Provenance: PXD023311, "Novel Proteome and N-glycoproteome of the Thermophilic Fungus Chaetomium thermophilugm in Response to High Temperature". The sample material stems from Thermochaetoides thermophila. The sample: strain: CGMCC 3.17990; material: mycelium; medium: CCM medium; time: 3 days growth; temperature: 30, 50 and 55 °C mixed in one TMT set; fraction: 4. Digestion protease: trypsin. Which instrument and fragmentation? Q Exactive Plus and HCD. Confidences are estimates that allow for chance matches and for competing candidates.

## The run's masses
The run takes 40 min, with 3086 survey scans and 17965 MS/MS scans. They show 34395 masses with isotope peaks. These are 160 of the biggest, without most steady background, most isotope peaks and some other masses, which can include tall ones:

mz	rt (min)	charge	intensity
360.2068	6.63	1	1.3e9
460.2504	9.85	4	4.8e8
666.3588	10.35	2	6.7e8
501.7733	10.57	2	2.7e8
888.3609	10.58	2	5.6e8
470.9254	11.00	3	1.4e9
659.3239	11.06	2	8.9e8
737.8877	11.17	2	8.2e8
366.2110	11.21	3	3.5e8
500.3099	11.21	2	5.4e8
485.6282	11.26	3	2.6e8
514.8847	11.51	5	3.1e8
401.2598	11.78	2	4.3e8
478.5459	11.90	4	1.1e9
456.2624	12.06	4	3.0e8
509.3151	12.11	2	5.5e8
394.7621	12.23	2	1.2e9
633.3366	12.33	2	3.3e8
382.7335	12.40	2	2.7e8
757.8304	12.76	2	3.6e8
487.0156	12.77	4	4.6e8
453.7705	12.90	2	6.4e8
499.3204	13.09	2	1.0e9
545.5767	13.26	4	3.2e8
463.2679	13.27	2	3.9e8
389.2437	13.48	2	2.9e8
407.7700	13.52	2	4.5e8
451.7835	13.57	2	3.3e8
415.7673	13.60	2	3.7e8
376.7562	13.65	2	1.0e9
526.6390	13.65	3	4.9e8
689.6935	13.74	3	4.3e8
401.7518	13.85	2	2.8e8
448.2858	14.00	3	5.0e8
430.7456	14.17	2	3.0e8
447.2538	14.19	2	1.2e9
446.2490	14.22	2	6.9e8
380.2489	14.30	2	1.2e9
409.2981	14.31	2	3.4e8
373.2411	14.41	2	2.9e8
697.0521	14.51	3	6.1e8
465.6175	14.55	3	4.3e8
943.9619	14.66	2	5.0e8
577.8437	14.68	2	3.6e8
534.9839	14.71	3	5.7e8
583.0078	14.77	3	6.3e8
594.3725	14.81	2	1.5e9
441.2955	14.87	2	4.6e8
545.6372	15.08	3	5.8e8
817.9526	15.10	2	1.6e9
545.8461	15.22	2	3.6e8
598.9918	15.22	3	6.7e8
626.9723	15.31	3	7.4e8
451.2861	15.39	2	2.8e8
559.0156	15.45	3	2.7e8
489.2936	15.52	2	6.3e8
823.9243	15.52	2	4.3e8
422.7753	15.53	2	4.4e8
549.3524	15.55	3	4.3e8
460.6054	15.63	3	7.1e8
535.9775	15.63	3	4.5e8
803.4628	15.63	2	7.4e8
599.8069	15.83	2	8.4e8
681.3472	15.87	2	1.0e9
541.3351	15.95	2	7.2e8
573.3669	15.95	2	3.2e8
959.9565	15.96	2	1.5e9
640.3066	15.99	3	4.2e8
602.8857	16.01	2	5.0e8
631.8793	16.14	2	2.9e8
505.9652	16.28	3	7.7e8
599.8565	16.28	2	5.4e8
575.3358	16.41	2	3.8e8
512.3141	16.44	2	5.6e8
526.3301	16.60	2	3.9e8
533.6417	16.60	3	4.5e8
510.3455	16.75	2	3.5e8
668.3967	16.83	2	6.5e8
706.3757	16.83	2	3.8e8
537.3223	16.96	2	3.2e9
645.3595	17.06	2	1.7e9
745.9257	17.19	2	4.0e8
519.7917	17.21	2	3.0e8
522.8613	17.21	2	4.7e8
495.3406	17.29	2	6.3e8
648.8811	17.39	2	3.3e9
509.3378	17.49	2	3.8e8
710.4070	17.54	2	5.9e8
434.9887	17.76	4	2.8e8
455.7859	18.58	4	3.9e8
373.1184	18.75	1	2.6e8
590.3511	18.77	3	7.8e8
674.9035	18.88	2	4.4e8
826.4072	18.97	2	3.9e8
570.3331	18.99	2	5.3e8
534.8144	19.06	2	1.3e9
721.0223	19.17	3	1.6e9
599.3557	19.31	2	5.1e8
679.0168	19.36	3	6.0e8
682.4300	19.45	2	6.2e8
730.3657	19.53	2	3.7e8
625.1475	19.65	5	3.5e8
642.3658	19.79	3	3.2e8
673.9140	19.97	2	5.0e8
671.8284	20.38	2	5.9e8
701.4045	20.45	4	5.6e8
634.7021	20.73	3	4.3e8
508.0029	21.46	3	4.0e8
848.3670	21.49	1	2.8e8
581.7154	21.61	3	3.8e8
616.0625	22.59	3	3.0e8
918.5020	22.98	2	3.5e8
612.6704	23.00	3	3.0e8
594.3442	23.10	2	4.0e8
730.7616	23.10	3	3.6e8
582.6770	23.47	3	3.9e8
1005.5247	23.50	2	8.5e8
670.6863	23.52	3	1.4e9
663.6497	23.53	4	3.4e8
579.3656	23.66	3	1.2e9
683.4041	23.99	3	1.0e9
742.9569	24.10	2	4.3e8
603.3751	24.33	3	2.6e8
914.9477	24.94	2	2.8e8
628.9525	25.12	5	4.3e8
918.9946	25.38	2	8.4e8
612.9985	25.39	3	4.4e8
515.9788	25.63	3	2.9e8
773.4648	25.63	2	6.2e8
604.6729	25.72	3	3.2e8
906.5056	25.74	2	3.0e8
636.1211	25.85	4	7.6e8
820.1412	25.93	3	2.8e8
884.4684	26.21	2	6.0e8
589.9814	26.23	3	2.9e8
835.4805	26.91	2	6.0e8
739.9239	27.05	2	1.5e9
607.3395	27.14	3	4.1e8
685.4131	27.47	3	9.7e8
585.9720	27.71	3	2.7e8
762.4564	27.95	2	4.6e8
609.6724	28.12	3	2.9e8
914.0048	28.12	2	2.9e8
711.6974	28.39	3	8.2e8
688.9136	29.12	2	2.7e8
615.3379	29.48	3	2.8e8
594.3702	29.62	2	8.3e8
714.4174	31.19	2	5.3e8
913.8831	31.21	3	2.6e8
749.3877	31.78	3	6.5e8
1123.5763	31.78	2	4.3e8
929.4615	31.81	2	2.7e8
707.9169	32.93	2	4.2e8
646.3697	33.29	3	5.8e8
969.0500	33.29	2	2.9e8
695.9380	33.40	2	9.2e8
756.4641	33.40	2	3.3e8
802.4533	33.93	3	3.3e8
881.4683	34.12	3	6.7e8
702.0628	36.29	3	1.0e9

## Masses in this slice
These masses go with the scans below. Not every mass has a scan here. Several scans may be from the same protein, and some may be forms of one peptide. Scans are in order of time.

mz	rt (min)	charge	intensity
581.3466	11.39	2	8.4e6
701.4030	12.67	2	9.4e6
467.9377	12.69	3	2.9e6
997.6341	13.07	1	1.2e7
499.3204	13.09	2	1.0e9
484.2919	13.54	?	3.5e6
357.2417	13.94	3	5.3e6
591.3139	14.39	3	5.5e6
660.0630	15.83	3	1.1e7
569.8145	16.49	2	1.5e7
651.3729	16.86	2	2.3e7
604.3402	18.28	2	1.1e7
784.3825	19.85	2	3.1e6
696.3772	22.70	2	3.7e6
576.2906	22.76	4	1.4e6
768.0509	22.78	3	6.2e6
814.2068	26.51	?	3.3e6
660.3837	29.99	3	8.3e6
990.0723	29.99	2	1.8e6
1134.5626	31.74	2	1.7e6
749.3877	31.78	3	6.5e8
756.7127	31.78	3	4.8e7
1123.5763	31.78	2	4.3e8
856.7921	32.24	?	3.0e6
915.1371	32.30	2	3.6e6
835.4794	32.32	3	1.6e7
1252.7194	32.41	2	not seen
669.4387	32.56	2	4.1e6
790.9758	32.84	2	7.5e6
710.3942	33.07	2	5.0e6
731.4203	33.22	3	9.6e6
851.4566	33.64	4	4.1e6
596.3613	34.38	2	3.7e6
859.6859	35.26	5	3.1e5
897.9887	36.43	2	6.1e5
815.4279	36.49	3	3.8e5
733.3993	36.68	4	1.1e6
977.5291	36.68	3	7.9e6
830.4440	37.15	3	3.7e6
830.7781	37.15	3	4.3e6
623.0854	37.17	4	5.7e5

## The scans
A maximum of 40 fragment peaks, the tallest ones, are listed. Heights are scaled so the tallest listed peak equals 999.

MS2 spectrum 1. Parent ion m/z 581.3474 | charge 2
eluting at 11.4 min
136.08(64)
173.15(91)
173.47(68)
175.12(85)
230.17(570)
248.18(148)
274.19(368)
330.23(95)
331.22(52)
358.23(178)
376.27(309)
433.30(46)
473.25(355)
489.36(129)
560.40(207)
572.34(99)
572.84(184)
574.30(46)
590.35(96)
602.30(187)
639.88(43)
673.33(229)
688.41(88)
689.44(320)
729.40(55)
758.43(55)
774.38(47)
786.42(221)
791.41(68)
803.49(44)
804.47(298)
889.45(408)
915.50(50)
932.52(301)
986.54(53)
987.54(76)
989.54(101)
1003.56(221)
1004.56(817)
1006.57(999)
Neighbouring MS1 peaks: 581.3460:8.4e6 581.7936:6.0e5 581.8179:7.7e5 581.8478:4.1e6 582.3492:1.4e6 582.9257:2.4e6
Best match: (+229.16)-EQ(+0.98)GALGK(+229.16), 35%; else (+229.16)-TGGNGGLK(+229.16), 5%; else something unlisted, 60%
More than one peptide fits the precursor and some of the fragments.
From: Midasin (CTHT_0069750, G0SHE6, Chaetomium thermophilum), if the peptide is right
Peak labels (top candidate):
376.27	y1
433.30	y2
803.49	y6
729.40	b5
786.42	b6
331.22	a1
758.43	a6
572.34	precursor-H2O++
572.84	precursor-NH3++
230.17	intact tag

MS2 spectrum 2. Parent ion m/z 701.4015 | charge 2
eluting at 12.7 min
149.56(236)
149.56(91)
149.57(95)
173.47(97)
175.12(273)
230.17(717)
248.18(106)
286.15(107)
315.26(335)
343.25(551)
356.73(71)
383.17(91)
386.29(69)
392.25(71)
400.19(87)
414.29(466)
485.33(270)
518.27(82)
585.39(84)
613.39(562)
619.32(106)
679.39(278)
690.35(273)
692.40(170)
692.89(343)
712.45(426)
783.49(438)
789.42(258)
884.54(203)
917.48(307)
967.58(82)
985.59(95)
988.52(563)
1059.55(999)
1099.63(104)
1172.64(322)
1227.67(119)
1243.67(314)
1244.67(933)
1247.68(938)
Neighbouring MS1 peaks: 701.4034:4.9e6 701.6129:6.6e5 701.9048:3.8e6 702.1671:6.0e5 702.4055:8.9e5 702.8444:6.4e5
Best match: (+229.16)-LAAQVATTNQR, 99%
From: Uncharacterized protein (CTHT_0016300, G0S281, Chaetomium thermophilum)
Peak labels:
175.12	y1
518.27	y4
619.32	y5
690.35	y6
789.42	y7
917.48	y8
988.52	y9
1059.55	y10
343.25	b1
414.29	b2
485.33	b3
613.39	b4
712.45	b5
783.49	b6
884.54	b7
985.59	b8
1099.63	b9
286.15	y2-NH3
400.19	y3-NH3
967.58	b8-H2O
315.26	a1
386.29	a2
585.39	a4
692.40	precursor-H2O++
692.89	precursor-NH3++
230.17	intact tag

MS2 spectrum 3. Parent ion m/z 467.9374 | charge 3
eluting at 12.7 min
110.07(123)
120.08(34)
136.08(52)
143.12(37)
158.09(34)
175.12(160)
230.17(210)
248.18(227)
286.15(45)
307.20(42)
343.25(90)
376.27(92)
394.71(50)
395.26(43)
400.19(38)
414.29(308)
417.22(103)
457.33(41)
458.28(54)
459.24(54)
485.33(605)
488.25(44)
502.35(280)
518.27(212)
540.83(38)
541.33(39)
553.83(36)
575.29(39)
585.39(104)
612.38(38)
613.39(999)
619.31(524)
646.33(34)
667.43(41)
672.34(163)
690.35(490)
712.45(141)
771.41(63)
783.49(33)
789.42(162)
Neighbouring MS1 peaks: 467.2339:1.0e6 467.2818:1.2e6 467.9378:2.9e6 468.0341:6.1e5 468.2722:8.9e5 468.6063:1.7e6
Same neutral mass as scan 2, in a different charge state and at about the same time. The peaks in common include scan 2's b4, b5, b6, y1, y4, y5, y6 and y7.
Best match: (+229.16)-LAAQVATTNQR, 99%
From: Uncharacterized protein (CTHT_0016300, G0S281, Chaetomium thermophilum)
Peak labels:
175.12	y1
417.22	y3
518.27	y4
619.31	y5
690.35	y6
789.42	y7
343.25	b1
414.29	b2
485.33	b3
613.39	b4
712.45	b5
783.49	b6
158.09	y1-NH3
286.15	y2-NH3
400.19	y3-NH3
672.34	y6-H2O
771.41	y7-H2O
457.33	a3
585.39	a4
230.17	intact tag

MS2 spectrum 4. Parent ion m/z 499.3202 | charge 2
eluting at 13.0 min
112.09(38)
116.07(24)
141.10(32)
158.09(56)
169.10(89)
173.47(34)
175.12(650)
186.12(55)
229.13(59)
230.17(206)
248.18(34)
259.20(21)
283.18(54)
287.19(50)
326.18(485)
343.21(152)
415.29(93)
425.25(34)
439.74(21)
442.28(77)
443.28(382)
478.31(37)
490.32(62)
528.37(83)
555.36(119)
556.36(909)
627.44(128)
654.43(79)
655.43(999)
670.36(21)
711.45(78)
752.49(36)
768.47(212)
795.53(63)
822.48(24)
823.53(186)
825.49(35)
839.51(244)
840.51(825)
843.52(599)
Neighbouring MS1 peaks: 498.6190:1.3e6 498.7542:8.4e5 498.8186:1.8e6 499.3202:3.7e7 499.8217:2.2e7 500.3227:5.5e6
Best match: (+229.16)-GGVIVPAR, 99%
From: Probable alpha/beta-glucosidase agdC (CTHT_0050770, G0SD45, Chaetomium thermophilum)
Peak labels:
175.12	y1
343.21	y3
442.28	y4
555.36	y5
654.43	y6
711.45	y7
287.19	b1
443.28	b3
556.36	b4
655.43	b5
752.49	b6
823.53	b7
158.09	y1-NH3
229.13	y2-NH3
326.18	y3-NH3
425.25	y4-NH3
259.20	a1
415.29	a3
528.37	a4
627.44	a5
795.53	a7
490.32	precursor-H2O++
141.10	internal-PA-CO
169.10	internal-PA
112.09	Imm-R-NH3
230.17	intact tag

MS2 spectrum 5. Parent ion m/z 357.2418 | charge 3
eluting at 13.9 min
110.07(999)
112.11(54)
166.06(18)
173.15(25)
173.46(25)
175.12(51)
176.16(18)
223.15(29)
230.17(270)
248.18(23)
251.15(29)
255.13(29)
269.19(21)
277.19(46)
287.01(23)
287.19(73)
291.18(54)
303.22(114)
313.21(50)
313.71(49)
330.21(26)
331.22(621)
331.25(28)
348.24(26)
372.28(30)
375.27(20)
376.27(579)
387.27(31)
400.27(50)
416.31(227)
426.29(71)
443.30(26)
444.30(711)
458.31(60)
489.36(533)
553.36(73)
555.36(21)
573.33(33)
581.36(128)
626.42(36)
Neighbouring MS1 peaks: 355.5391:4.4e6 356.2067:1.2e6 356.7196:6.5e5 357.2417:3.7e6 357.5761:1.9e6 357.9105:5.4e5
Best match: no confident match

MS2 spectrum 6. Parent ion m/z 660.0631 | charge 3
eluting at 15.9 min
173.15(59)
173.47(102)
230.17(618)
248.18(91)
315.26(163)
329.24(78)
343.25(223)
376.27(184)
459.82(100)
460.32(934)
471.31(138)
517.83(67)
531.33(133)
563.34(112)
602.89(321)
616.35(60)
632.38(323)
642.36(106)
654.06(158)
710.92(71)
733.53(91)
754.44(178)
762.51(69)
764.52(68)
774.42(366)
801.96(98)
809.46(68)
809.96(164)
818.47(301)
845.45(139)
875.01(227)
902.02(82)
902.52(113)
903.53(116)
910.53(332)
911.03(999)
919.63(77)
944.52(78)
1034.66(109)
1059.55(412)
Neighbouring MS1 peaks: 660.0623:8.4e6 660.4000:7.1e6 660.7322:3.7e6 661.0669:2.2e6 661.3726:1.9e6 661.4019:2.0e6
Best match: (+229.16)-IQSTDAVDSVK(+229.16)K(+229.16), 99%
From: Phosphopantothenate-cysteine ligase-like protein (CTHT_0012610, G0S176, Chaetomium thermophilum)
Peak labels:
376.27	y1
733.53	y2
919.63	y4
460.32	y4++
1034.66	y5
517.83	y5++
602.89	y7++
710.92	y9++
754.44	y10++
818.47	y11++
343.25	b1
471.31	b2
774.42	b5
845.45	b6
944.52	b7
1059.55	b8
801.96	b11++
809.46	y11-H2O++
809.96	y11-NH3++
642.36	b4-NH3
315.26	a1
654.06	precursor-H2O+++
230.17	intact tag

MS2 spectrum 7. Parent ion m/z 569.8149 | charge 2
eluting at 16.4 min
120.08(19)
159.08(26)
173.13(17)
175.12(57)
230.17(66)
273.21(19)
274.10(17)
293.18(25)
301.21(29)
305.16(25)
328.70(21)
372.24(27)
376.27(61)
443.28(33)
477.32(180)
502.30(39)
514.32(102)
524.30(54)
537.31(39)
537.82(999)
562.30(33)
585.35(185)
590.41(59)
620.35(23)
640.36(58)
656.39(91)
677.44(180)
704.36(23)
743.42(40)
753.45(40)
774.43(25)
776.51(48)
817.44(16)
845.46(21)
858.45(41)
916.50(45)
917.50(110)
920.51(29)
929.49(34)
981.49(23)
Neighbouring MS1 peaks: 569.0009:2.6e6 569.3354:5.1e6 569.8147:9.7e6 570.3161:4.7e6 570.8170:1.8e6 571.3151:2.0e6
Best match: (+229.16)-AAM(+15.99)ANIFR, 90%
From: inositol-3-phosphate synthase (CTHT_0052500, G0SDP4, Chaetomium thermophilum)
Peak labels:
175.12	y1
620.35	y5
301.21	b1
372.24	b2
704.36	b5
817.44	b6
305.16	y2-NH3
774.43	y7-CH4SO
640.36	b5-CH4SO
753.45	b6-CH4SO
273.21	a1
537.82	precursor-CH4SO++
120.08	Imm-F
230.17	intact tag

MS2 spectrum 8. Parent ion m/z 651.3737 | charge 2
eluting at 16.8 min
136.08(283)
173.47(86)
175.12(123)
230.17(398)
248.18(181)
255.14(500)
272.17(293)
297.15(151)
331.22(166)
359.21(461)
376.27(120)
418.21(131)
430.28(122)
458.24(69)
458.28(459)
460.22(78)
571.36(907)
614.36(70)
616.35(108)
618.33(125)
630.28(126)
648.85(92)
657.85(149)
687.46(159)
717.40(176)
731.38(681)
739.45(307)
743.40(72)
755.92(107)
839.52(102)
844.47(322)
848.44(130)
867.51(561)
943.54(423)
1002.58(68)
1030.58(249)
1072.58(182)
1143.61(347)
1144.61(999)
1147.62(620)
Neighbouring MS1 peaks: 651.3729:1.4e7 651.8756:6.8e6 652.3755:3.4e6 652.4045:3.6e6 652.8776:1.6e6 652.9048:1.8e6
Best match: (+229.16)-EVLPAQYPR, 99%
From: Homoserine kinase (CTHT_0062710, G0SE72, Chaetomium thermophilum)
Peak labels:
175.12	y1
272.17	y2
731.38	y6
844.47	y7
943.54	y8
359.21	b1
458.28	b2
571.36	b3
739.45	b5
867.51	b6
1030.58	b7
255.14	y2-NH3
418.21	y3-NH3
331.22	a1
430.28	a2
839.52	a6
1002.58	a7
297.15	internal-PAQ
460.22	internal-PAQY
136.08	Imm-Y
230.17	intact tag

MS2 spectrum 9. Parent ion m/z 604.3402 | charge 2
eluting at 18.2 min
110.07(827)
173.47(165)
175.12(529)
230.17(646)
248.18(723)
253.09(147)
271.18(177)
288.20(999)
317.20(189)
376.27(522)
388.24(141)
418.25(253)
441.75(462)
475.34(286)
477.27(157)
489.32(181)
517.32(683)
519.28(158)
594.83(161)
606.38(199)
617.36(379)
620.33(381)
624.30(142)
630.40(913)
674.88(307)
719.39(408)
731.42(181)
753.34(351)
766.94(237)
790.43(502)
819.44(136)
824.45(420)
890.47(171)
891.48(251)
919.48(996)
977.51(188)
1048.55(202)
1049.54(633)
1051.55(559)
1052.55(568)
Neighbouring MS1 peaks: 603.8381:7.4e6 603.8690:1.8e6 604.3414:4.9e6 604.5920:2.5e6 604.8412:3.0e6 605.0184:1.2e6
Best match: (+229.16)-SAMTVAELR picked at isotope +1, 99%
From: Probable alpha/beta-glucosidase agdC (CTHT_0050770, G0SD45, Chaetomium thermophilum)
Peak labels:
175.12	y1
288.20	y2
819.44	y7
890.47	y8
317.20	b1
388.24	b2
519.28	b3
620.33	b4
719.39	b5
790.43	b6
919.48	b7
271.18	y2-NH3
891.48	a7
594.83	precursor-H2O++
230.17	intact tag

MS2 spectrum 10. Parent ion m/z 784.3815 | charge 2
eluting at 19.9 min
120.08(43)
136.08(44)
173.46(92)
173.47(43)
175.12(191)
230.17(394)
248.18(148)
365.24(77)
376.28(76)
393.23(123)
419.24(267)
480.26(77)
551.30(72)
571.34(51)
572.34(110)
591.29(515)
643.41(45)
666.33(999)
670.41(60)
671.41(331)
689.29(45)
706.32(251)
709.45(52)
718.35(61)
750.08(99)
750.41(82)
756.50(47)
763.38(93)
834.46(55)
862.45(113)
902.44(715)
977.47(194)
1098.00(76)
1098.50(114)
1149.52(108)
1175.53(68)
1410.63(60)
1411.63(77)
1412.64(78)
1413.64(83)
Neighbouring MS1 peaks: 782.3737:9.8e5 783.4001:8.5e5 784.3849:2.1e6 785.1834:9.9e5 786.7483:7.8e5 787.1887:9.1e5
Best match: (+229.16)-YSADPVN(+0.98)GDMLR, 99%
From: Uncharacterized protein (CTHT_0016300, G0S281, Chaetomium thermophilum)
Peak labels:
175.12	y1
419.24	y3
591.29	y5
706.32	y6
902.44	y8
1175.53	y11
393.23	b1
480.26	b2
551.30	b3
666.33	b4
763.38	b5
862.45	b6
977.47	b7
1149.52	b9
689.29	y6-NH3
365.24	a1
136.08	Imm-Y
230.17	intact tag

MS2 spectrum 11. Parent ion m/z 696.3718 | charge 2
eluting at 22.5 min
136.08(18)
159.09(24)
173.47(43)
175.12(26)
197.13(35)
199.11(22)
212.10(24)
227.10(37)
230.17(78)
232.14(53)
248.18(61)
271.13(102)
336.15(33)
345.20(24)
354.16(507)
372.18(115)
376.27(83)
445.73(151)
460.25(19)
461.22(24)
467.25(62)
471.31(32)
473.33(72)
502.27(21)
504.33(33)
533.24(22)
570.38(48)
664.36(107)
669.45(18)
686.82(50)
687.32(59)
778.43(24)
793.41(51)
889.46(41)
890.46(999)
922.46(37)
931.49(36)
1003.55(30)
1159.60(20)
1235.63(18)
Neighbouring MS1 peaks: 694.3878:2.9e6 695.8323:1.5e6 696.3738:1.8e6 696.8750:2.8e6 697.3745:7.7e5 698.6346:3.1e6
Best match: (+229.16)-DTSLVADLDGR picked at isotope +1, 50%; else something unlisted, 50%
From: Midasin (CTHT_0069750, G0SHE6, Chaetomium thermophilum), if the peptide is right
Peak labels:
175.12	y1
232.14	y2
460.25	y4
345.20	b1
931.49	b7
1159.60	b9
230.17	intact tag

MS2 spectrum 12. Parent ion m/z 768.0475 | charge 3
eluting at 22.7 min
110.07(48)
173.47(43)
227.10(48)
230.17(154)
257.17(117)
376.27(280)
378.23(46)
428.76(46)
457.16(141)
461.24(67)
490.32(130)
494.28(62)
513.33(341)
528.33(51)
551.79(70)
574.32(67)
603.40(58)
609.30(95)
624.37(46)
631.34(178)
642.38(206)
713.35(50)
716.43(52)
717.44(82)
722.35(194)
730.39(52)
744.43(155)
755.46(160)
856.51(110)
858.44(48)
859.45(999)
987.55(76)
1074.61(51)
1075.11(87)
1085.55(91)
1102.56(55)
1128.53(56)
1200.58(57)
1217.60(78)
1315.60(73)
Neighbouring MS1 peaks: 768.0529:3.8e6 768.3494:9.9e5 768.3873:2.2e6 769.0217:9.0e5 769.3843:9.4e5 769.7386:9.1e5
Best match: (+229.16)-AC(+57.02)LGLDPEN(+0.98)DMTLEHK(+229.16), 90%
From: inositol-3-phosphate synthase (CTHT_0052500, G0SDP4, Chaetomium thermophilum)
Peak labels:
376.27	y1
513.33	y2
257.17	y2++
642.38	y3
755.46	y4
378.23	y4++
856.51	y5
428.76	y5++
987.55	y6
494.28	y6++
1102.56	y7
551.79	y7++
1217.60	y8
609.30	y8++
722.35	y10++
461.24	b2
574.32	b3
631.34	b4
744.43	b5
859.45	b6
1085.55	b8
1200.58	b9
1315.60	b10
624.37	y3-H2O
713.35	y10-H2O++
716.43	a5
227.10	internal-PE
457.16	internal-DPEN(+0.98)
110.07	Imm-H
230.17	intact tag

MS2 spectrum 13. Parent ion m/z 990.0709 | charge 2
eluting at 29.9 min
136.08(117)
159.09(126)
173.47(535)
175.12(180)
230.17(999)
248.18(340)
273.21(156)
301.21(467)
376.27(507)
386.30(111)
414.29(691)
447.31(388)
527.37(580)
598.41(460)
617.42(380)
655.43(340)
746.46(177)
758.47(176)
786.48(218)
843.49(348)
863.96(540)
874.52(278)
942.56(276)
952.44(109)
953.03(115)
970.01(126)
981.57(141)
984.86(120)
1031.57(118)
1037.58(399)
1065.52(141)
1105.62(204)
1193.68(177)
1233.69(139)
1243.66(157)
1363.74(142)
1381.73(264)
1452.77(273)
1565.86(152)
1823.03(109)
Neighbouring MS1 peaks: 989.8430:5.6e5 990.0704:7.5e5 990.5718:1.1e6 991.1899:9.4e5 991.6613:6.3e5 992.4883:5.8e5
Best match: (+229.16)-ALLAGMGVYQEGIAK(+229.16), 99%
From: Chitin synthase (CTHT_0062640, G0SE66, Chaetomium thermophilum)
Peak labels:
376.27	y1
447.31	y2
617.42	y4
746.46	y5
874.52	y6
1037.58	y7
1193.68	y9
1381.73	y11
1452.77	y12
1565.86	y13
301.21	b1
414.29	b2
527.37	b3
598.41	b4
655.43	b5
786.48	b6
843.49	b7
942.56	b8
1105.62	b9
1233.69	b10
273.21	a1
386.30	a2
136.08	Imm-Y
230.17	intact tag

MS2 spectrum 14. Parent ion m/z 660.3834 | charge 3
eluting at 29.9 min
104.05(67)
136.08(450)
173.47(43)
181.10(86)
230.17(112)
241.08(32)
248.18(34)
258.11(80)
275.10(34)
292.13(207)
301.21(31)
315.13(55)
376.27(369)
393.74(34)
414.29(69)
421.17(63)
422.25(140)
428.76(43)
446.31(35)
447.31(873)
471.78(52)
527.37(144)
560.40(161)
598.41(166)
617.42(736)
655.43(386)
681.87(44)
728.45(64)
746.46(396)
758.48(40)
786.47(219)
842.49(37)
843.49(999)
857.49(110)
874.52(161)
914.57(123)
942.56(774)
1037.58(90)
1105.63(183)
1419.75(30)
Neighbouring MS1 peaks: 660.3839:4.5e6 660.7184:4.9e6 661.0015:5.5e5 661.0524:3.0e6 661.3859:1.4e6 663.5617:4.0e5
Same neutral mass as scan 13, at another charge and at about the same time. Shared peaks include that scan's b8, b9, y1, y2, y4, y5, y6 and y7.
Best match: (+229.16)-ALLAGMGVYQEGIAK(+229.16), 99%
From: Chitin synthase (CTHT_0062640, G0SE66, Chaetomium thermophilum)
Peak labels:
376.27	y1
447.31	y2
560.40	y3
617.42	y4
746.46	y5
874.52	y6
1037.58	y7
301.21	b1
414.29	b2
527.37	b3
598.41	b4
655.43	b5
786.47	b6
843.49	b7
942.56	b8
1105.63	b9
1419.75	b12
728.45	y5-H2O
857.49	y6-NH3
428.76	y6-H2O++
758.48	a6
914.57	a8
258.11	internal-QE
292.13	internal-YQ
315.13	internal-QEG
421.17	internal-YQE
104.05	Imm-M
136.08	Imm-Y
230.17	intact tag

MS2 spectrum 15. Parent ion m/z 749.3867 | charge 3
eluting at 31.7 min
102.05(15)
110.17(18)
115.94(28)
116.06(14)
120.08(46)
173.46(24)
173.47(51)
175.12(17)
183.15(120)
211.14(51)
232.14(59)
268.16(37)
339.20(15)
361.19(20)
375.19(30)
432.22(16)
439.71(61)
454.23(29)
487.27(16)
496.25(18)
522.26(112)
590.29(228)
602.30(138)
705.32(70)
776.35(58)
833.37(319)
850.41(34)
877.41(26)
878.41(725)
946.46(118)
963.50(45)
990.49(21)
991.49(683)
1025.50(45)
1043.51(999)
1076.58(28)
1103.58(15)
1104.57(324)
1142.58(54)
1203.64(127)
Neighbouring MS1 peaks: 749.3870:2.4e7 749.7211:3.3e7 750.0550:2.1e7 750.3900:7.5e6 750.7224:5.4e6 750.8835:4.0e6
Best match: (+229.16)-EQDFELLVPLGADGTAEGR, 99%
From: Probable alpha/beta-glucosidase agdC (CTHT_0050770, G0SD45, Chaetomium thermophilum)
Peak labels:
175.12	y1
232.14	y2
432.22	y4
590.29	y6
705.32	y7
776.35	y8
833.37	y9
946.46	y10
1043.51	y11
522.26	y11++
1142.58	y12
487.27	b2
602.30	b3
878.41	b5
991.49	b6
1104.57	b7
1203.64	b8
1025.50	y11-H2O
850.41	a5
963.50	a6
1076.58	a7
183.15	internal-PL-CO
211.14	internal-PL
268.16	internal-PLG
339.20	internal-PLGA
454.23	internal-PLGAD
102.05	Imm-E
120.08	Imm-F

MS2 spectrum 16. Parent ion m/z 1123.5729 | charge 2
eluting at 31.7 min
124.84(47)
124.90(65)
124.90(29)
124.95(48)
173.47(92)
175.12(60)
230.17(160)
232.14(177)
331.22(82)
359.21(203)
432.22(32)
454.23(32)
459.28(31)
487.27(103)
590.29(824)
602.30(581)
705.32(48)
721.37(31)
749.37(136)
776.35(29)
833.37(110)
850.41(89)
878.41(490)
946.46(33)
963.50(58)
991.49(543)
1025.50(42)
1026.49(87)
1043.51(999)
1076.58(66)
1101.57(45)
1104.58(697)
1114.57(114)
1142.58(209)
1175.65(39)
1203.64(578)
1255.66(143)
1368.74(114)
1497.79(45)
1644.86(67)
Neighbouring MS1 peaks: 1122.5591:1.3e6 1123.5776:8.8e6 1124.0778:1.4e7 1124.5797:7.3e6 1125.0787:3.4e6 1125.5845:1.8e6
The same neutral mass as scan 15, at another charge and at about the same time. Recurring here: that scan's y4, y6, y7, y8, y9, y10, y11 and y12.
Best match: (+229.16)-EQDFELLVPLGADGTAEGR, 99%
From: Probable alpha/beta-glucosidase agdC (CTHT_0050770, G0SD45, Chaetomium thermophilum)
Peak labels:
175.12	y1
232.14	y2
432.22	y4
590.29	y6
705.32	y7
776.35	y8
833.37	y9
946.46	y10
1043.51	y11
1142.58	y12
1255.66	y13
1368.74	y14
1497.79	y15
1644.86	y16
359.21	b1
487.27	b2
602.30	b3
749.37	b4
878.41	b5
991.49	b6
1104.58	b7
1203.64	b8
1025.50	y11-H2O
1026.49	y11-NH3
331.22	a1
459.28	a2
721.37	a4
850.41	a5
963.50	a6
1076.58	a7
1175.65	a8
1114.57	precursor-H2O++
454.23	internal-PLGAD
230.17	intact tag

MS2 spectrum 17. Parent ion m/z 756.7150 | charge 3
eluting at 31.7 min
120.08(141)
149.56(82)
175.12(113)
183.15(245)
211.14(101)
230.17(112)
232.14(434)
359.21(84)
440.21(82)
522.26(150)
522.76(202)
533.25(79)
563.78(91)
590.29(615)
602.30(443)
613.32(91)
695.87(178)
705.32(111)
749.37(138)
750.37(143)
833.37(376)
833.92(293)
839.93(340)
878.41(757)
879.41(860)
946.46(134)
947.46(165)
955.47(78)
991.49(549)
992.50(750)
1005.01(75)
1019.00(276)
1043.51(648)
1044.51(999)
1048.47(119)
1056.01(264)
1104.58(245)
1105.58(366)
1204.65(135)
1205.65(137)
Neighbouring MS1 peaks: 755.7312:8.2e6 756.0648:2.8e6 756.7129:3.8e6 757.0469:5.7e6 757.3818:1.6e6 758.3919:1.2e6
Best match: no reliable match

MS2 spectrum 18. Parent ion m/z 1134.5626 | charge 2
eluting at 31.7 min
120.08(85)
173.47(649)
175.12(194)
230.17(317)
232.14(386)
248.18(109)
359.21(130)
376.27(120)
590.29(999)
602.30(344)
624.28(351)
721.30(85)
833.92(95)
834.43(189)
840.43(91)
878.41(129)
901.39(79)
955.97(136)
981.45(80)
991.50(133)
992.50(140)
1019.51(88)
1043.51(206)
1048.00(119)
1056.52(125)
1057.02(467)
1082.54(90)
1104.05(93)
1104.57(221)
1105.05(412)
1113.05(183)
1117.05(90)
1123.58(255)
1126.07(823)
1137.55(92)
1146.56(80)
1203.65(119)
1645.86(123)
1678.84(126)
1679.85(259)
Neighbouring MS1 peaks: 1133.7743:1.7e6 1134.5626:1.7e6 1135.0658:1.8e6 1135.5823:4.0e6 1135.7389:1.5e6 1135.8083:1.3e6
Best match: unknown

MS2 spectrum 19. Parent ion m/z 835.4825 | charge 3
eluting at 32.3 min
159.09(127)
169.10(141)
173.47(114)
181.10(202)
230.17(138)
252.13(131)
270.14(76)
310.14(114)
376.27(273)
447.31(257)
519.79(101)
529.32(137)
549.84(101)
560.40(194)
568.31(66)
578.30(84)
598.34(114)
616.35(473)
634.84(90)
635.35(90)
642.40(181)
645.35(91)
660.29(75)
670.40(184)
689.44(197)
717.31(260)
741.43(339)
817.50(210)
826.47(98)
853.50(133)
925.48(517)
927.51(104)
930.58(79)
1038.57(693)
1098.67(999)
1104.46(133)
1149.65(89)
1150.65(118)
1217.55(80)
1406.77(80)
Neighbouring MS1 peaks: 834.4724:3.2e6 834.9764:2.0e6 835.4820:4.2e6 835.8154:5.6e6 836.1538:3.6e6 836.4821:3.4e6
Best match: (+229.16)-DLASPPDLPTAVPAIQELAK(+229.16), 99%
From: Deoxyhypusine hydroxylase (LIA1, G0S556, Chaetomium thermophilum)
Peak labels:
376.27	y1
447.31	y2
560.40	y3
689.44	y4
817.50	y5
930.58	y6
1098.67	y8
549.84	y8++
529.32	b3
616.35	b4
925.48	b7
1038.57	b8
1406.77	b12
598.34	b4-H2O
169.10	internal-PA
252.13	internal-PTA-H2O
270.14	internal-PTA
310.14	internal-PPD
230.17	intact tag

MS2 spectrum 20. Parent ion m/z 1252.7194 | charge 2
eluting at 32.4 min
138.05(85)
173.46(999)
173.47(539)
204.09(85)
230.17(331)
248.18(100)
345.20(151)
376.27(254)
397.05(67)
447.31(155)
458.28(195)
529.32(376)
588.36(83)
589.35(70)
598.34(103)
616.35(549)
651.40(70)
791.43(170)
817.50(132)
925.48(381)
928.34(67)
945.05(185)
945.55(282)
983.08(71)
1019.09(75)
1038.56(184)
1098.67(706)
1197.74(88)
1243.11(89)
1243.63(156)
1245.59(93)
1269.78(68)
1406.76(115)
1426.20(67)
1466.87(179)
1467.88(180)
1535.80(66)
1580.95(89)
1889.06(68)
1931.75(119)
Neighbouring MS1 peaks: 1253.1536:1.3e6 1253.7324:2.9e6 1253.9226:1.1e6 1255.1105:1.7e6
Same neutral mass as scan 19, in a different charge state and at about the same time. The peaks in common include that scan's b4, b7, b8, b12, y1, y2, y5 and y8.
Best match: (+229.16)-DLASPPDLPTAVPAIQELAK(+229.16), 99%
From: Deoxyhypusine hydroxylase (LIA1, G0S556, Chaetomium thermophilum)
Peak labels:
376.27	y1
447.31	y2
817.50	y5
1098.67	y8
1197.74	y9
1466.87	y12
945.05	y16++
345.20	b1
458.28	b2
529.32	b3
616.35	b4
925.48	b7
1038.56	b8
1406.76	b12
598.34	b4-H2O
588.36	a4
230.17	intact tag
945.55	y16++ M+1
1467.88	y12 M+1

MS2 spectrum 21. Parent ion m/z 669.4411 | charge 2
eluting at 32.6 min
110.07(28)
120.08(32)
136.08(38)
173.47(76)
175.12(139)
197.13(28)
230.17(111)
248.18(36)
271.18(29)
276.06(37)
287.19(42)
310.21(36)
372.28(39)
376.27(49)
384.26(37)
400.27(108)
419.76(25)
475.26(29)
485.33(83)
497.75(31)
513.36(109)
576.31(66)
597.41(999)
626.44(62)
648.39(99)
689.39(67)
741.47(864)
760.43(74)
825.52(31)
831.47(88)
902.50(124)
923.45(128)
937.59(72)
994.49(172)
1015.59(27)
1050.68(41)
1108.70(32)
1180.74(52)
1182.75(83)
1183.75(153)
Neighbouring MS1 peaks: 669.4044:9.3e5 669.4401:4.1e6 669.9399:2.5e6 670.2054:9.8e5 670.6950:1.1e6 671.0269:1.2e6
Best match: (+229.16)-GLIIDPVLLR, 99%
From: Uncharacterized protein (CTHT_0046130, G0S9J7, Chaetomium thermophilum)
Peak labels:
175.12	y1
597.41	y5
825.52	y7
287.19	b1
400.27	b2
513.36	b3
626.44	b4
741.47	b5
937.59	b7
1050.68	b8
271.18	y2-NH3
384.26	y3-NH3
372.28	a2
197.13	internal-PV
310.21	internal-PVL
230.17	intact tag

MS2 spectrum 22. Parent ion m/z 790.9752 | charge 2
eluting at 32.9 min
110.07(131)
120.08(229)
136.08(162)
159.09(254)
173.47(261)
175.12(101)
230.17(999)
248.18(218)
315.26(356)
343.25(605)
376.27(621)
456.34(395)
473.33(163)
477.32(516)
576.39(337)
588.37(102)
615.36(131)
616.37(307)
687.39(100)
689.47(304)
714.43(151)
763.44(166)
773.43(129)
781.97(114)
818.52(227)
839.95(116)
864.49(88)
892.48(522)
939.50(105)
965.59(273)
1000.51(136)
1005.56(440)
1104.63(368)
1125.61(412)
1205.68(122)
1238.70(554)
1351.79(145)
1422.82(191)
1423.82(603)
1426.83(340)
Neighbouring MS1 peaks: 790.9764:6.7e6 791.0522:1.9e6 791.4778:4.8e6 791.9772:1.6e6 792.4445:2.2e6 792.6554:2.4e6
Best match: (+229.16)-ILC(+57.02)FELVTK(+229.16), 99%
From: Chitin synthase (CTHT_0062640, G0SE66, Chaetomium thermophilum)
Peak labels:
376.27	y1
477.32	y2
576.39	y3
689.47	y4
818.52	y5
965.59	y6
1125.61	y7
1238.70	y8
343.25	b1
456.34	b2
616.37	b3
763.44	b4
892.48	b5
1005.56	b6
1104.63	b7
1205.68	b8
315.26	a1
588.37	a3
864.49	a5
781.97	precursor-H2O++
120.08	Imm-F
230.17	intact tag

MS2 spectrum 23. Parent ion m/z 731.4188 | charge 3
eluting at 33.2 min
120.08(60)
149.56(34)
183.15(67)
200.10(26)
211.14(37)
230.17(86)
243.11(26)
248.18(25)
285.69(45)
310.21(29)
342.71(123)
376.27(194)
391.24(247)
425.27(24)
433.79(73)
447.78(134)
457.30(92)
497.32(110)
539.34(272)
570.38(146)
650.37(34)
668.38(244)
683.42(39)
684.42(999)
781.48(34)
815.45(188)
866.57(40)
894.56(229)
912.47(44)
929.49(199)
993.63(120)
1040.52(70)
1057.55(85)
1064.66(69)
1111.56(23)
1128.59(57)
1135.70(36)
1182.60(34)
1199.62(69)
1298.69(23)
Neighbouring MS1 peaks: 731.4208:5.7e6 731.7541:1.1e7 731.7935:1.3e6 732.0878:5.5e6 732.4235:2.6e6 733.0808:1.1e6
Best match: (+229.16)-NLLNPLVAAQNFEYK(+229.16), 99%
From: Chitin synthase (CTHT_0062640, G0SE66, Chaetomium thermophilum)
Peak labels:
376.27	y1
539.34	y2
668.38	y3
815.45	y4
929.49	y5
1057.55	y6
1128.59	y7
1199.62	y8
1298.69	y9
457.30	b2
570.38	b3
684.42	b4
781.48	b5
894.56	b6
993.63	b7
1064.66	b8
1135.70	b9
650.37	y3-H2O
912.47	y5-NH3
1040.52	y6-NH3
1111.56	y7-NH3
1182.60	y8-NH3
866.57	a6
183.15	internal-PL-CO
200.10	internal-AQ
211.14	internal-PL
243.11	internal-QN
310.21	internal-PLV
120.08	Imm-F
230.17	intact tag

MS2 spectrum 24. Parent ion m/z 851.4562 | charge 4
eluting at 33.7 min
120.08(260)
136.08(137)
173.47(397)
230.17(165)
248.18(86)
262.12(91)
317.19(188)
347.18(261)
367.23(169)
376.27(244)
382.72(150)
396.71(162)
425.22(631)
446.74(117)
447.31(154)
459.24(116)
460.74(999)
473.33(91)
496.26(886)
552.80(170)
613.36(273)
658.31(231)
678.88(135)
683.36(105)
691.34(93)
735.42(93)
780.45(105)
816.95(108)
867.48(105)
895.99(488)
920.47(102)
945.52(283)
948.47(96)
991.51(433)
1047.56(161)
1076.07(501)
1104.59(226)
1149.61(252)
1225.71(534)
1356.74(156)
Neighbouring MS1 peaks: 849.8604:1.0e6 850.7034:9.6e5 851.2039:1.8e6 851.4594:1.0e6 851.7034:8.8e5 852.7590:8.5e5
Best match: (+229.16)-HPDNVGAALFGGFVGTYLMPLK(+229.16)PEDAAR picked at isotope +1, 99%
From: Homoserine kinase (CTHT_0062710, G0SE72, Chaetomium thermophilum)
Peak labels:
317.19	y3
658.31	y6
1225.71	y9
613.36	y9++
1356.74	y10
678.88	y10++
735.42	y11++
816.95	y12++
867.48	y13++
895.99	y14++
945.52	y15++
1047.56	y17++
1076.07	y18++
1149.61	y19++
367.23	b1
347.18	b4++
396.71	b5++
425.22	b6++
920.47	b7
460.74	b7++
991.51	b8
496.26	b8++
1104.59	b9
552.80	b9++
683.36	b12++
262.12	internal-FGG
120.08	Imm-F
136.08	Imm-Y
230.17	intact tag

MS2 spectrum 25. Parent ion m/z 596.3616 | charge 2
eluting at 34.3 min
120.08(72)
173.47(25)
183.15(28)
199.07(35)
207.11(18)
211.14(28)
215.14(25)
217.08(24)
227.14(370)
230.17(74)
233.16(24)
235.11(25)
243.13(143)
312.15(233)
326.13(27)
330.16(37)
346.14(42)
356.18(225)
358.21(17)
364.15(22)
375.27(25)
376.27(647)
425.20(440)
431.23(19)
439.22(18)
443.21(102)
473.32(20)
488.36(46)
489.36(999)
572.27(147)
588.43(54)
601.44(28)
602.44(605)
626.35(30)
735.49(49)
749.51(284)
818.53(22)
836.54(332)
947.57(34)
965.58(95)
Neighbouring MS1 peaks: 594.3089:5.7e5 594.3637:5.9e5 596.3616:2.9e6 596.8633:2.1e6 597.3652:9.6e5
Best match: (+42.01)-AIESFIIK(+229.16), 99%
From: Homoserine kinase (CTHT_0062710, G0SE72, Chaetomium thermophilum)
Peak labels:
376.27	y1
489.36	y2
602.44	y3
749.51	y4
836.54	y5
965.58	y6
227.14	b2
356.18	b3
443.21	b4
818.53	y5-H2O
947.57	y6-H2O
425.20	b4-H2O
572.27	b5-H2O
199.07	internal-ES-H2O
207.11	internal-SF-CO
215.14	internal-IE-CO
217.08	internal-ES
235.11	internal-SF
243.13	internal-IE
312.15	internal-IES-H2O
330.16	internal-IES
346.14	internal-ESF-H2O
364.15	internal-ESF
120.08	Imm-F
230.17	intact tag

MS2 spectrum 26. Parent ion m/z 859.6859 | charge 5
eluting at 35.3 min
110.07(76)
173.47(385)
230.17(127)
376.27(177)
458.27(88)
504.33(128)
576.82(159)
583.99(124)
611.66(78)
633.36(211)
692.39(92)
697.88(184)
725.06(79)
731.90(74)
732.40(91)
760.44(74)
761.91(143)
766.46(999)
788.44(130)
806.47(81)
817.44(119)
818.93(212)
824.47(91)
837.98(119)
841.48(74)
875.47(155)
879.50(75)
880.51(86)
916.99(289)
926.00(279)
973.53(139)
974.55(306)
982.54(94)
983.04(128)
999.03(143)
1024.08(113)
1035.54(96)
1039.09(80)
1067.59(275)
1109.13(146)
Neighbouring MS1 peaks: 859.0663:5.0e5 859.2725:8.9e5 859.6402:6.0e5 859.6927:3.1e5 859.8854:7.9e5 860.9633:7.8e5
Best match: no confident match

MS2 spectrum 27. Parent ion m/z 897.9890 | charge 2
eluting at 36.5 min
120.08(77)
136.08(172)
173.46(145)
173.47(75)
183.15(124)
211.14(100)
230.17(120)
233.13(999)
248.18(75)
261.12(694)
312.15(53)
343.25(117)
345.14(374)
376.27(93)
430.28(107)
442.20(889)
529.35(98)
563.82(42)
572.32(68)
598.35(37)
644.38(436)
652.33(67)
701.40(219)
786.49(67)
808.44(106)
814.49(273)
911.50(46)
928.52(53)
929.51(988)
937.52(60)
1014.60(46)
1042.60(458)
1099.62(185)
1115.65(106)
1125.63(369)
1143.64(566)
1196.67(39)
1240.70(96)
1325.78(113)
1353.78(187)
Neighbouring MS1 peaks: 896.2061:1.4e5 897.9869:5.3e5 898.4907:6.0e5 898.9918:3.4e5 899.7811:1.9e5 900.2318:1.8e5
Best match: (+229.16)-LSVDGLDLTPLPYY, 99%
From: Nitrilase-like protein (CTHT_0015530, G0S207, Chaetomium thermophilum)
Peak labels:
345.14	y2
442.20	y3
652.33	y5
343.25	b1
430.28	b2
529.35	b3
644.38	b4
701.40	b5
814.49	b6
929.51	b7
1042.60	b8
1143.64	b9
1240.70	b10
1353.78	b11
911.50	b7-H2O
1125.63	b9-H2O
786.49	a6
1014.60	a8
1115.65	a9
1325.78	a11
183.15	internal-PL-CO
211.14	internal-PL
233.13	internal-PY-CO
261.12	internal-PY
136.08	Imm-Y
230.17	intact tag

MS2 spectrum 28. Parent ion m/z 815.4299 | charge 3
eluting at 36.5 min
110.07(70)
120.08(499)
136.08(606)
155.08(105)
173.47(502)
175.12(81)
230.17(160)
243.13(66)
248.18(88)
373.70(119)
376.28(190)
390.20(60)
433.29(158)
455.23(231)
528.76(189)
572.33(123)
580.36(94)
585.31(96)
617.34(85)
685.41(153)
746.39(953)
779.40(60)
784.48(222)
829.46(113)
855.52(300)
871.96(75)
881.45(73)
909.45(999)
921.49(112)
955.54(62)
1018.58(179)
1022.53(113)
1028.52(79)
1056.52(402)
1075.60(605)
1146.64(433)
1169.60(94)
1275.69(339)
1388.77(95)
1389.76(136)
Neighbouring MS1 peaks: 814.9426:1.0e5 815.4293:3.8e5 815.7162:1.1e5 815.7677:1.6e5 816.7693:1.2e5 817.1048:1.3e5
Best match: (+229.16)-GATSAEYFLEAGYAVLFLHR, 99%
From: Phosphopantothenate-cysteine ligase-like protein (CTHT_0012610, G0S176, Chaetomium thermophilum)
Peak labels:
175.12	y1
572.33	y4
685.41	y5
784.48	y6
855.52	y7
1018.58	y8
1075.60	y9
1146.64	y10
1275.69	y11
1388.77	y12
617.34	b5
746.39	b6
909.45	b7
1056.52	b8
1169.60	b9
881.45	a7
1028.52	a8
243.13	internal-LE
390.20	internal-FLE
110.07	Imm-H
120.08	Imm-F
136.08	Imm-Y
230.17	intact tag
1389.76	y12 M+1

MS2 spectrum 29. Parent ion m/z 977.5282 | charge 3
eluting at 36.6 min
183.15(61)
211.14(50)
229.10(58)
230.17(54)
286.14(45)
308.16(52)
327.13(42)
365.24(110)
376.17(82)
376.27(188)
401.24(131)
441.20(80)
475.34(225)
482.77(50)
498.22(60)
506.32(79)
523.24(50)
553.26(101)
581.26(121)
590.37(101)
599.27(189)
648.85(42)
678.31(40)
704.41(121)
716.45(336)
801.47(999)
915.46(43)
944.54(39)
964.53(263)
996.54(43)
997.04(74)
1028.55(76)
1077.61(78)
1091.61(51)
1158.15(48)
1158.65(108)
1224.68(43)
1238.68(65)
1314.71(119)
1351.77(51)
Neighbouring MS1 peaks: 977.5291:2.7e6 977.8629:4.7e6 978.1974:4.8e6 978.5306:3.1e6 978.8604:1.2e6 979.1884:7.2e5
Best match: (+229.16)-QTLDGTPILYPMFFLYPNDVK(+229.16), 90%
From: Probable alpha/beta-glucosidase agdC (CTHT_0050770, G0SD45, Chaetomium thermophilum)
Peak labels:
376.27	y1
475.34	y2
590.37	y3
704.41	y4
801.47	y5
401.24	y5++
964.53	y6
482.77	y6++
1077.61	y7
1224.68	y8
1314.71	b10-NH3
183.15	internal-PI-CO
211.14	internal-PI
229.10	internal-PM
286.14	internal-LDG
327.13	internal-PND
376.17	internal-PMF
523.24	internal-PMFF
230.17	intact tag

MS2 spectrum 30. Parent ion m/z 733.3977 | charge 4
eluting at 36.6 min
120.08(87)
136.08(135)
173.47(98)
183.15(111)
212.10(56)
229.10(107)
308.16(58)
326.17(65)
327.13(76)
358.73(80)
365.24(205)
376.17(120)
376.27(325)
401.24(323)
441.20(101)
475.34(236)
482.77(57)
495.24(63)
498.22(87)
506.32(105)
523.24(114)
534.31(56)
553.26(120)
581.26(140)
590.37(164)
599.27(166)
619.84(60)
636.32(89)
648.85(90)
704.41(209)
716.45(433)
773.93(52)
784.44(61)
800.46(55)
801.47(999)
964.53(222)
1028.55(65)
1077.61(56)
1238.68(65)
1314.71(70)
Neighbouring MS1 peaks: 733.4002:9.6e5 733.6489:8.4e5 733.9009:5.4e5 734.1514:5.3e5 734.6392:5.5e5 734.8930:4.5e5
The same neutral mass as scan 29, in a different charge state and at about the same time. The peaks in common include scan 29's y2, y3, y4, y5, y5++, y6, y6++ and y7.
Best match: (+229.16)-QTLDGTPILYPMFFLYPNDVK(+229.16), 90%
From: Probable alpha/beta-glucosidase agdC (CTHT_0050770, G0SD45, Chaetomium thermophilum)
Peak labels:
376.27	y1
475.34	y2
590.37	y3
704.41	y4
801.47	y5
401.24	y5++
964.53	y6
482.77	y6++
1077.61	y7
784.44	y5-NH3
1314.71	b10-NH3
212.10	internal-PN
229.10	internal-PM
327.13	internal-PND
376.17	internal-PMF
523.24	internal-PMFF
636.32	internal-PMFFL
120.08	Imm-F
136.08	Imm-Y

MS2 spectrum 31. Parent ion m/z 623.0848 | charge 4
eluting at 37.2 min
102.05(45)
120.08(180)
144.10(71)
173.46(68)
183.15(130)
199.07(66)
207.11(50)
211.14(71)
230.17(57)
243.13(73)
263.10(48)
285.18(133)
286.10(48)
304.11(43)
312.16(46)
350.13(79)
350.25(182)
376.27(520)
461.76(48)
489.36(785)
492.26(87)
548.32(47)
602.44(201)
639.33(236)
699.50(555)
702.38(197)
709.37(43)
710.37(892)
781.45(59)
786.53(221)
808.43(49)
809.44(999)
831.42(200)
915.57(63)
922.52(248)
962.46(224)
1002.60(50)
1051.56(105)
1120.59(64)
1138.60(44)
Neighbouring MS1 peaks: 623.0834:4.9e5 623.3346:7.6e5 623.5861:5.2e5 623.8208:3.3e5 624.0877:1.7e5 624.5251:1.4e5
Best match: (+229.16)-DFFAVLESFDSSESPILK(+229.16), 99%
From: Uncharacterized protein (CTHT_0016300, G0S281, Chaetomium thermophilum)
Peak labels:
376.27	y1
489.36	y2
602.44	y3
699.50	y4
350.25	y4++
786.53	y5
915.57	y6
1002.60	y7
492.26	b2
639.33	b3
710.37	b4
809.44	b5
922.52	b6
1051.56	b7
1138.60	b8
1120.59	b8-H2O
781.45	a5
183.15	internal-PI-CO
211.14	internal-PI
243.13	internal-LE
263.10	internal-FD
286.10	internal-SSE-H2O
304.11	internal-SSE
350.13	internal-SFD
102.05	Imm-E
120.08	Imm-F
230.17	intact tag

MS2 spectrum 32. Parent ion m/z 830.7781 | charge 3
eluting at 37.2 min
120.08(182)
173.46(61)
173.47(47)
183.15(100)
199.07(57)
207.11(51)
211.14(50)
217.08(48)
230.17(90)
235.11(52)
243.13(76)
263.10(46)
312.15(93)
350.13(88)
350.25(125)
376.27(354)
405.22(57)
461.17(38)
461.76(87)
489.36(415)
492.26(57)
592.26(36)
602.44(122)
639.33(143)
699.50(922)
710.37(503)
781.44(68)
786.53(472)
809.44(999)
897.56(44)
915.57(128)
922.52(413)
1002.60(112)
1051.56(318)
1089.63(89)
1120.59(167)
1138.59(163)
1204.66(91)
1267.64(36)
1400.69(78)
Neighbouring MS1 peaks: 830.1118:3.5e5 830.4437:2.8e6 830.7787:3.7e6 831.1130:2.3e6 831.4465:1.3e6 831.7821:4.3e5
Best match: (+229.16)-DFFAVLESFDSSESPILK(+229.16) picked at isotope +1, 99%
From: Uncharacterized protein (CTHT_0016300, G0S281, Chaetomium thermophilum)
Peak labels:
376.27	y1
489.36	y2
602.44	y3
699.50	y4
350.25	y4++
786.53	y5
915.57	y6
1002.60	y7
1089.63	y8
1204.66	y9
492.26	b2
639.33	b3
710.37	b4
809.44	b5
922.52	b6
1051.56	b7
1138.59	b8
1400.69	b10
897.56	y6-H2O
1120.59	b8-H2O
1267.64	b9-H2O
781.44	a5
183.15	internal-PI-CO
199.07	internal-ES-H2O
207.11	internal-SF-CO
211.14	internal-PI
217.08	internal-ES
235.11	internal-SF
243.13	internal-LE
263.10	internal-FD
350.13	internal-SFD
120.08	Imm-F
230.17	intact tag

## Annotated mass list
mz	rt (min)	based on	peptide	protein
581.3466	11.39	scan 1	(+229.16)-EQ(+0.98)GALGK(+229.16) (only a guess)	Midasin (G0SHE6), if the peptide is right
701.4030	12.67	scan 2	(+229.16)-LAAQVATTNQR	Uncharacterized protein (G0S281)
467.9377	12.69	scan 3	(+229.16)-LAAQVATTNQR	Uncharacterized protein (G0S281)
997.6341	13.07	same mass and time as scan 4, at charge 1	(+229.16)-GGVIVPAR	Probable alpha/beta-glucosidase agdC (G0SD45)
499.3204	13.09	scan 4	(+229.16)-GGVIVPAR	Probable alpha/beta-glucosidase agdC (G0SD45)
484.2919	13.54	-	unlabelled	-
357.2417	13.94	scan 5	unlabelled	-
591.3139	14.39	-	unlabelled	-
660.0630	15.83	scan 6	(+229.16)-IQSTDAVDSVK(+229.16)K(+229.16)	Phosphopantothenate-cysteine ligase-like protein (G0S176)
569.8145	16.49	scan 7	(+229.16)-AAM(+15.99)ANIFR	inositol-3-phosphate synthase (G0SDP4)
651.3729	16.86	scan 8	(+229.16)-EVLPAQYPR	Homoserine kinase (G0SE72)
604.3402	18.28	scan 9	(+229.16)-SAMTVAELR picked at isotope +1	Probable alpha/beta-glucosidase agdC (G0SD45)
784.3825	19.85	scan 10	(+229.16)-YSADPVN(+0.98)GDMLR	Uncharacterized protein (G0S281)
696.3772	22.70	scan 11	(+229.16)-DTSLVADLDGR picked at isotope +1 (only a guess)	Midasin (G0SHE6), if the peptide is right
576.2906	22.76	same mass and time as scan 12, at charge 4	(+229.16)-AC(+57.02)LGLDPEN(+0.98)DMTLEHK(+229.16)	inositol-3-phosphate synthase (G0SDP4)
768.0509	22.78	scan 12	(+229.16)-AC(+57.02)LGLDPEN(+0.98)DMTLEHK(+229.16)	inositol-3-phosphate synthase (G0SDP4)
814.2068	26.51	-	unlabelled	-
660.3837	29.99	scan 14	(+229.16)-ALLAGMGVYQEGIAK(+229.16)	Chitin synthase (G0SE66)
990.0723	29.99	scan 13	(+229.16)-ALLAGMGVYQEGIAK(+229.16)	Chitin synthase (G0SE66)
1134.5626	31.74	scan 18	unlabelled	-
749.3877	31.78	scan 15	(+229.16)-EQDFELLVPLGADGTAEGR	Probable alpha/beta-glucosidase agdC (G0SD45)
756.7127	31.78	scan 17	unlabelled	-
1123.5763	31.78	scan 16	(+229.16)-EQDFELLVPLGADGTAEGR	Probable alpha/beta-glucosidase agdC (G0SD45)
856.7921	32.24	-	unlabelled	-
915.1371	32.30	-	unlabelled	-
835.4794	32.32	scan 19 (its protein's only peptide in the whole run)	(+229.16)-DLASPPDLPTAVPAIQELAK(+229.16)	LIA1 (rests on one peptide)
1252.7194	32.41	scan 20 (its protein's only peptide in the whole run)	(+229.16)-DLASPPDLPTAVPAIQELAK(+229.16)	LIA1 (rests on one peptide)
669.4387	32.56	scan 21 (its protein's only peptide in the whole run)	(+229.16)-GLIIDPVLLR	Uncharacterized protein (G0S9J7) (rests on one peptide)
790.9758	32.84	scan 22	(+229.16)-ILC(+57.02)FELVTK(+229.16)	Chitin synthase (G0SE66)
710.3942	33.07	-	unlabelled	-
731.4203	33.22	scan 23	(+229.16)-NLLNPLVAAQNFEYK(+229.16)	Chitin synthase (G0SE66)
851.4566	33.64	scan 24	(+229.16)-HPDNVGAALFGGFVGTYLMPLK(+229.16)PEDAAR picked at isotope +1	Homoserine kinase (G0SE72)
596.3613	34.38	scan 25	(+42.01)-AIESFIIK(+229.16)	Homoserine kinase (G0SE72)
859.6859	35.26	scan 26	unlabelled	-
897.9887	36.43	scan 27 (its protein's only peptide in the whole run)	(+229.16)-LSVDGLDLTPLPYY	Nitrilase-like protein (G0S207) (rests on one peptide)
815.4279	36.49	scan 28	(+229.16)-GATSAEYFLEAGYAVLFLHR	Phosphopantothenate-cysteine ligase-like protein (G0S176)
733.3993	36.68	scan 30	(+229.16)-QTLDGTPILYPMFFLYPNDVK(+229.16)	Probable alpha/beta-glucosidase agdC (G0SD45)
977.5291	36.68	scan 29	(+229.16)-QTLDGTPILYPMFFLYPNDVK(+229.16)	Probable alpha/beta-glucosidase agdC (G0SD45)
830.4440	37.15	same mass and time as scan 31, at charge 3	(+229.16)-DFFAVLESFDSSESPILK(+229.16)	Uncharacterized protein (G0S281)
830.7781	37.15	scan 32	(+229.16)-DFFAVLESFDSSESPILK(+229.16) picked at isotope +1	Uncharacterized protein (G0S281)
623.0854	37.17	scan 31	(+229.16)-DFFAVLESFDSSESPILK(+229.16)	Uncharacterized protein (G0S281)

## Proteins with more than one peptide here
- Scans 2, 3, 10, 31 and 32: 3 peptides of Uncharacterized protein (CTHT_0016300, G0S281, Chaetomium thermophilum). These scans cover residues 74-91, 493-504 and 578-588 of its 984 residues.
- Scans 4, 9, 15, 16, 29 and 30: 4 peptides of Probable alpha/beta-glucosidase agdC (CTHT_0050770, G0SD45, Chaetomium thermophilum). These scans cover residues 721-741, 809-816 and 819-846 of its 926 residues.
- Scans 6 and 28: 2 peptides of Phosphopantothenate-cysteine ligase-like protein (CTHT_0012610, G0S176, Chaetomium thermophilum). These scans cover residues 84-103 and 211-222 of its 394 residues.
- Scans 7 and 12: 2 peptides of inositol-3-phosphate synthase (CTHT_0052500, G0SDP4, Chaetomium thermophilum). These scans cover residues 527-550 of its 552 residues.
- Scans 8, 24 and 25: 3 peptides of Homoserine kinase (CTHT_0062710, G0SE72, Chaetomium thermophilum). These scans cover residues 2-9, 146-173 and 232-240 of its 357 residues.
- Scans 13, 14, 22 and 23: 3 peptides of Chitin synthase (CTHT_0062640, G0SE66, Chaetomium thermophilum). These scans cover residues 279-293, 407-421 and 489-497 of its 890 residues.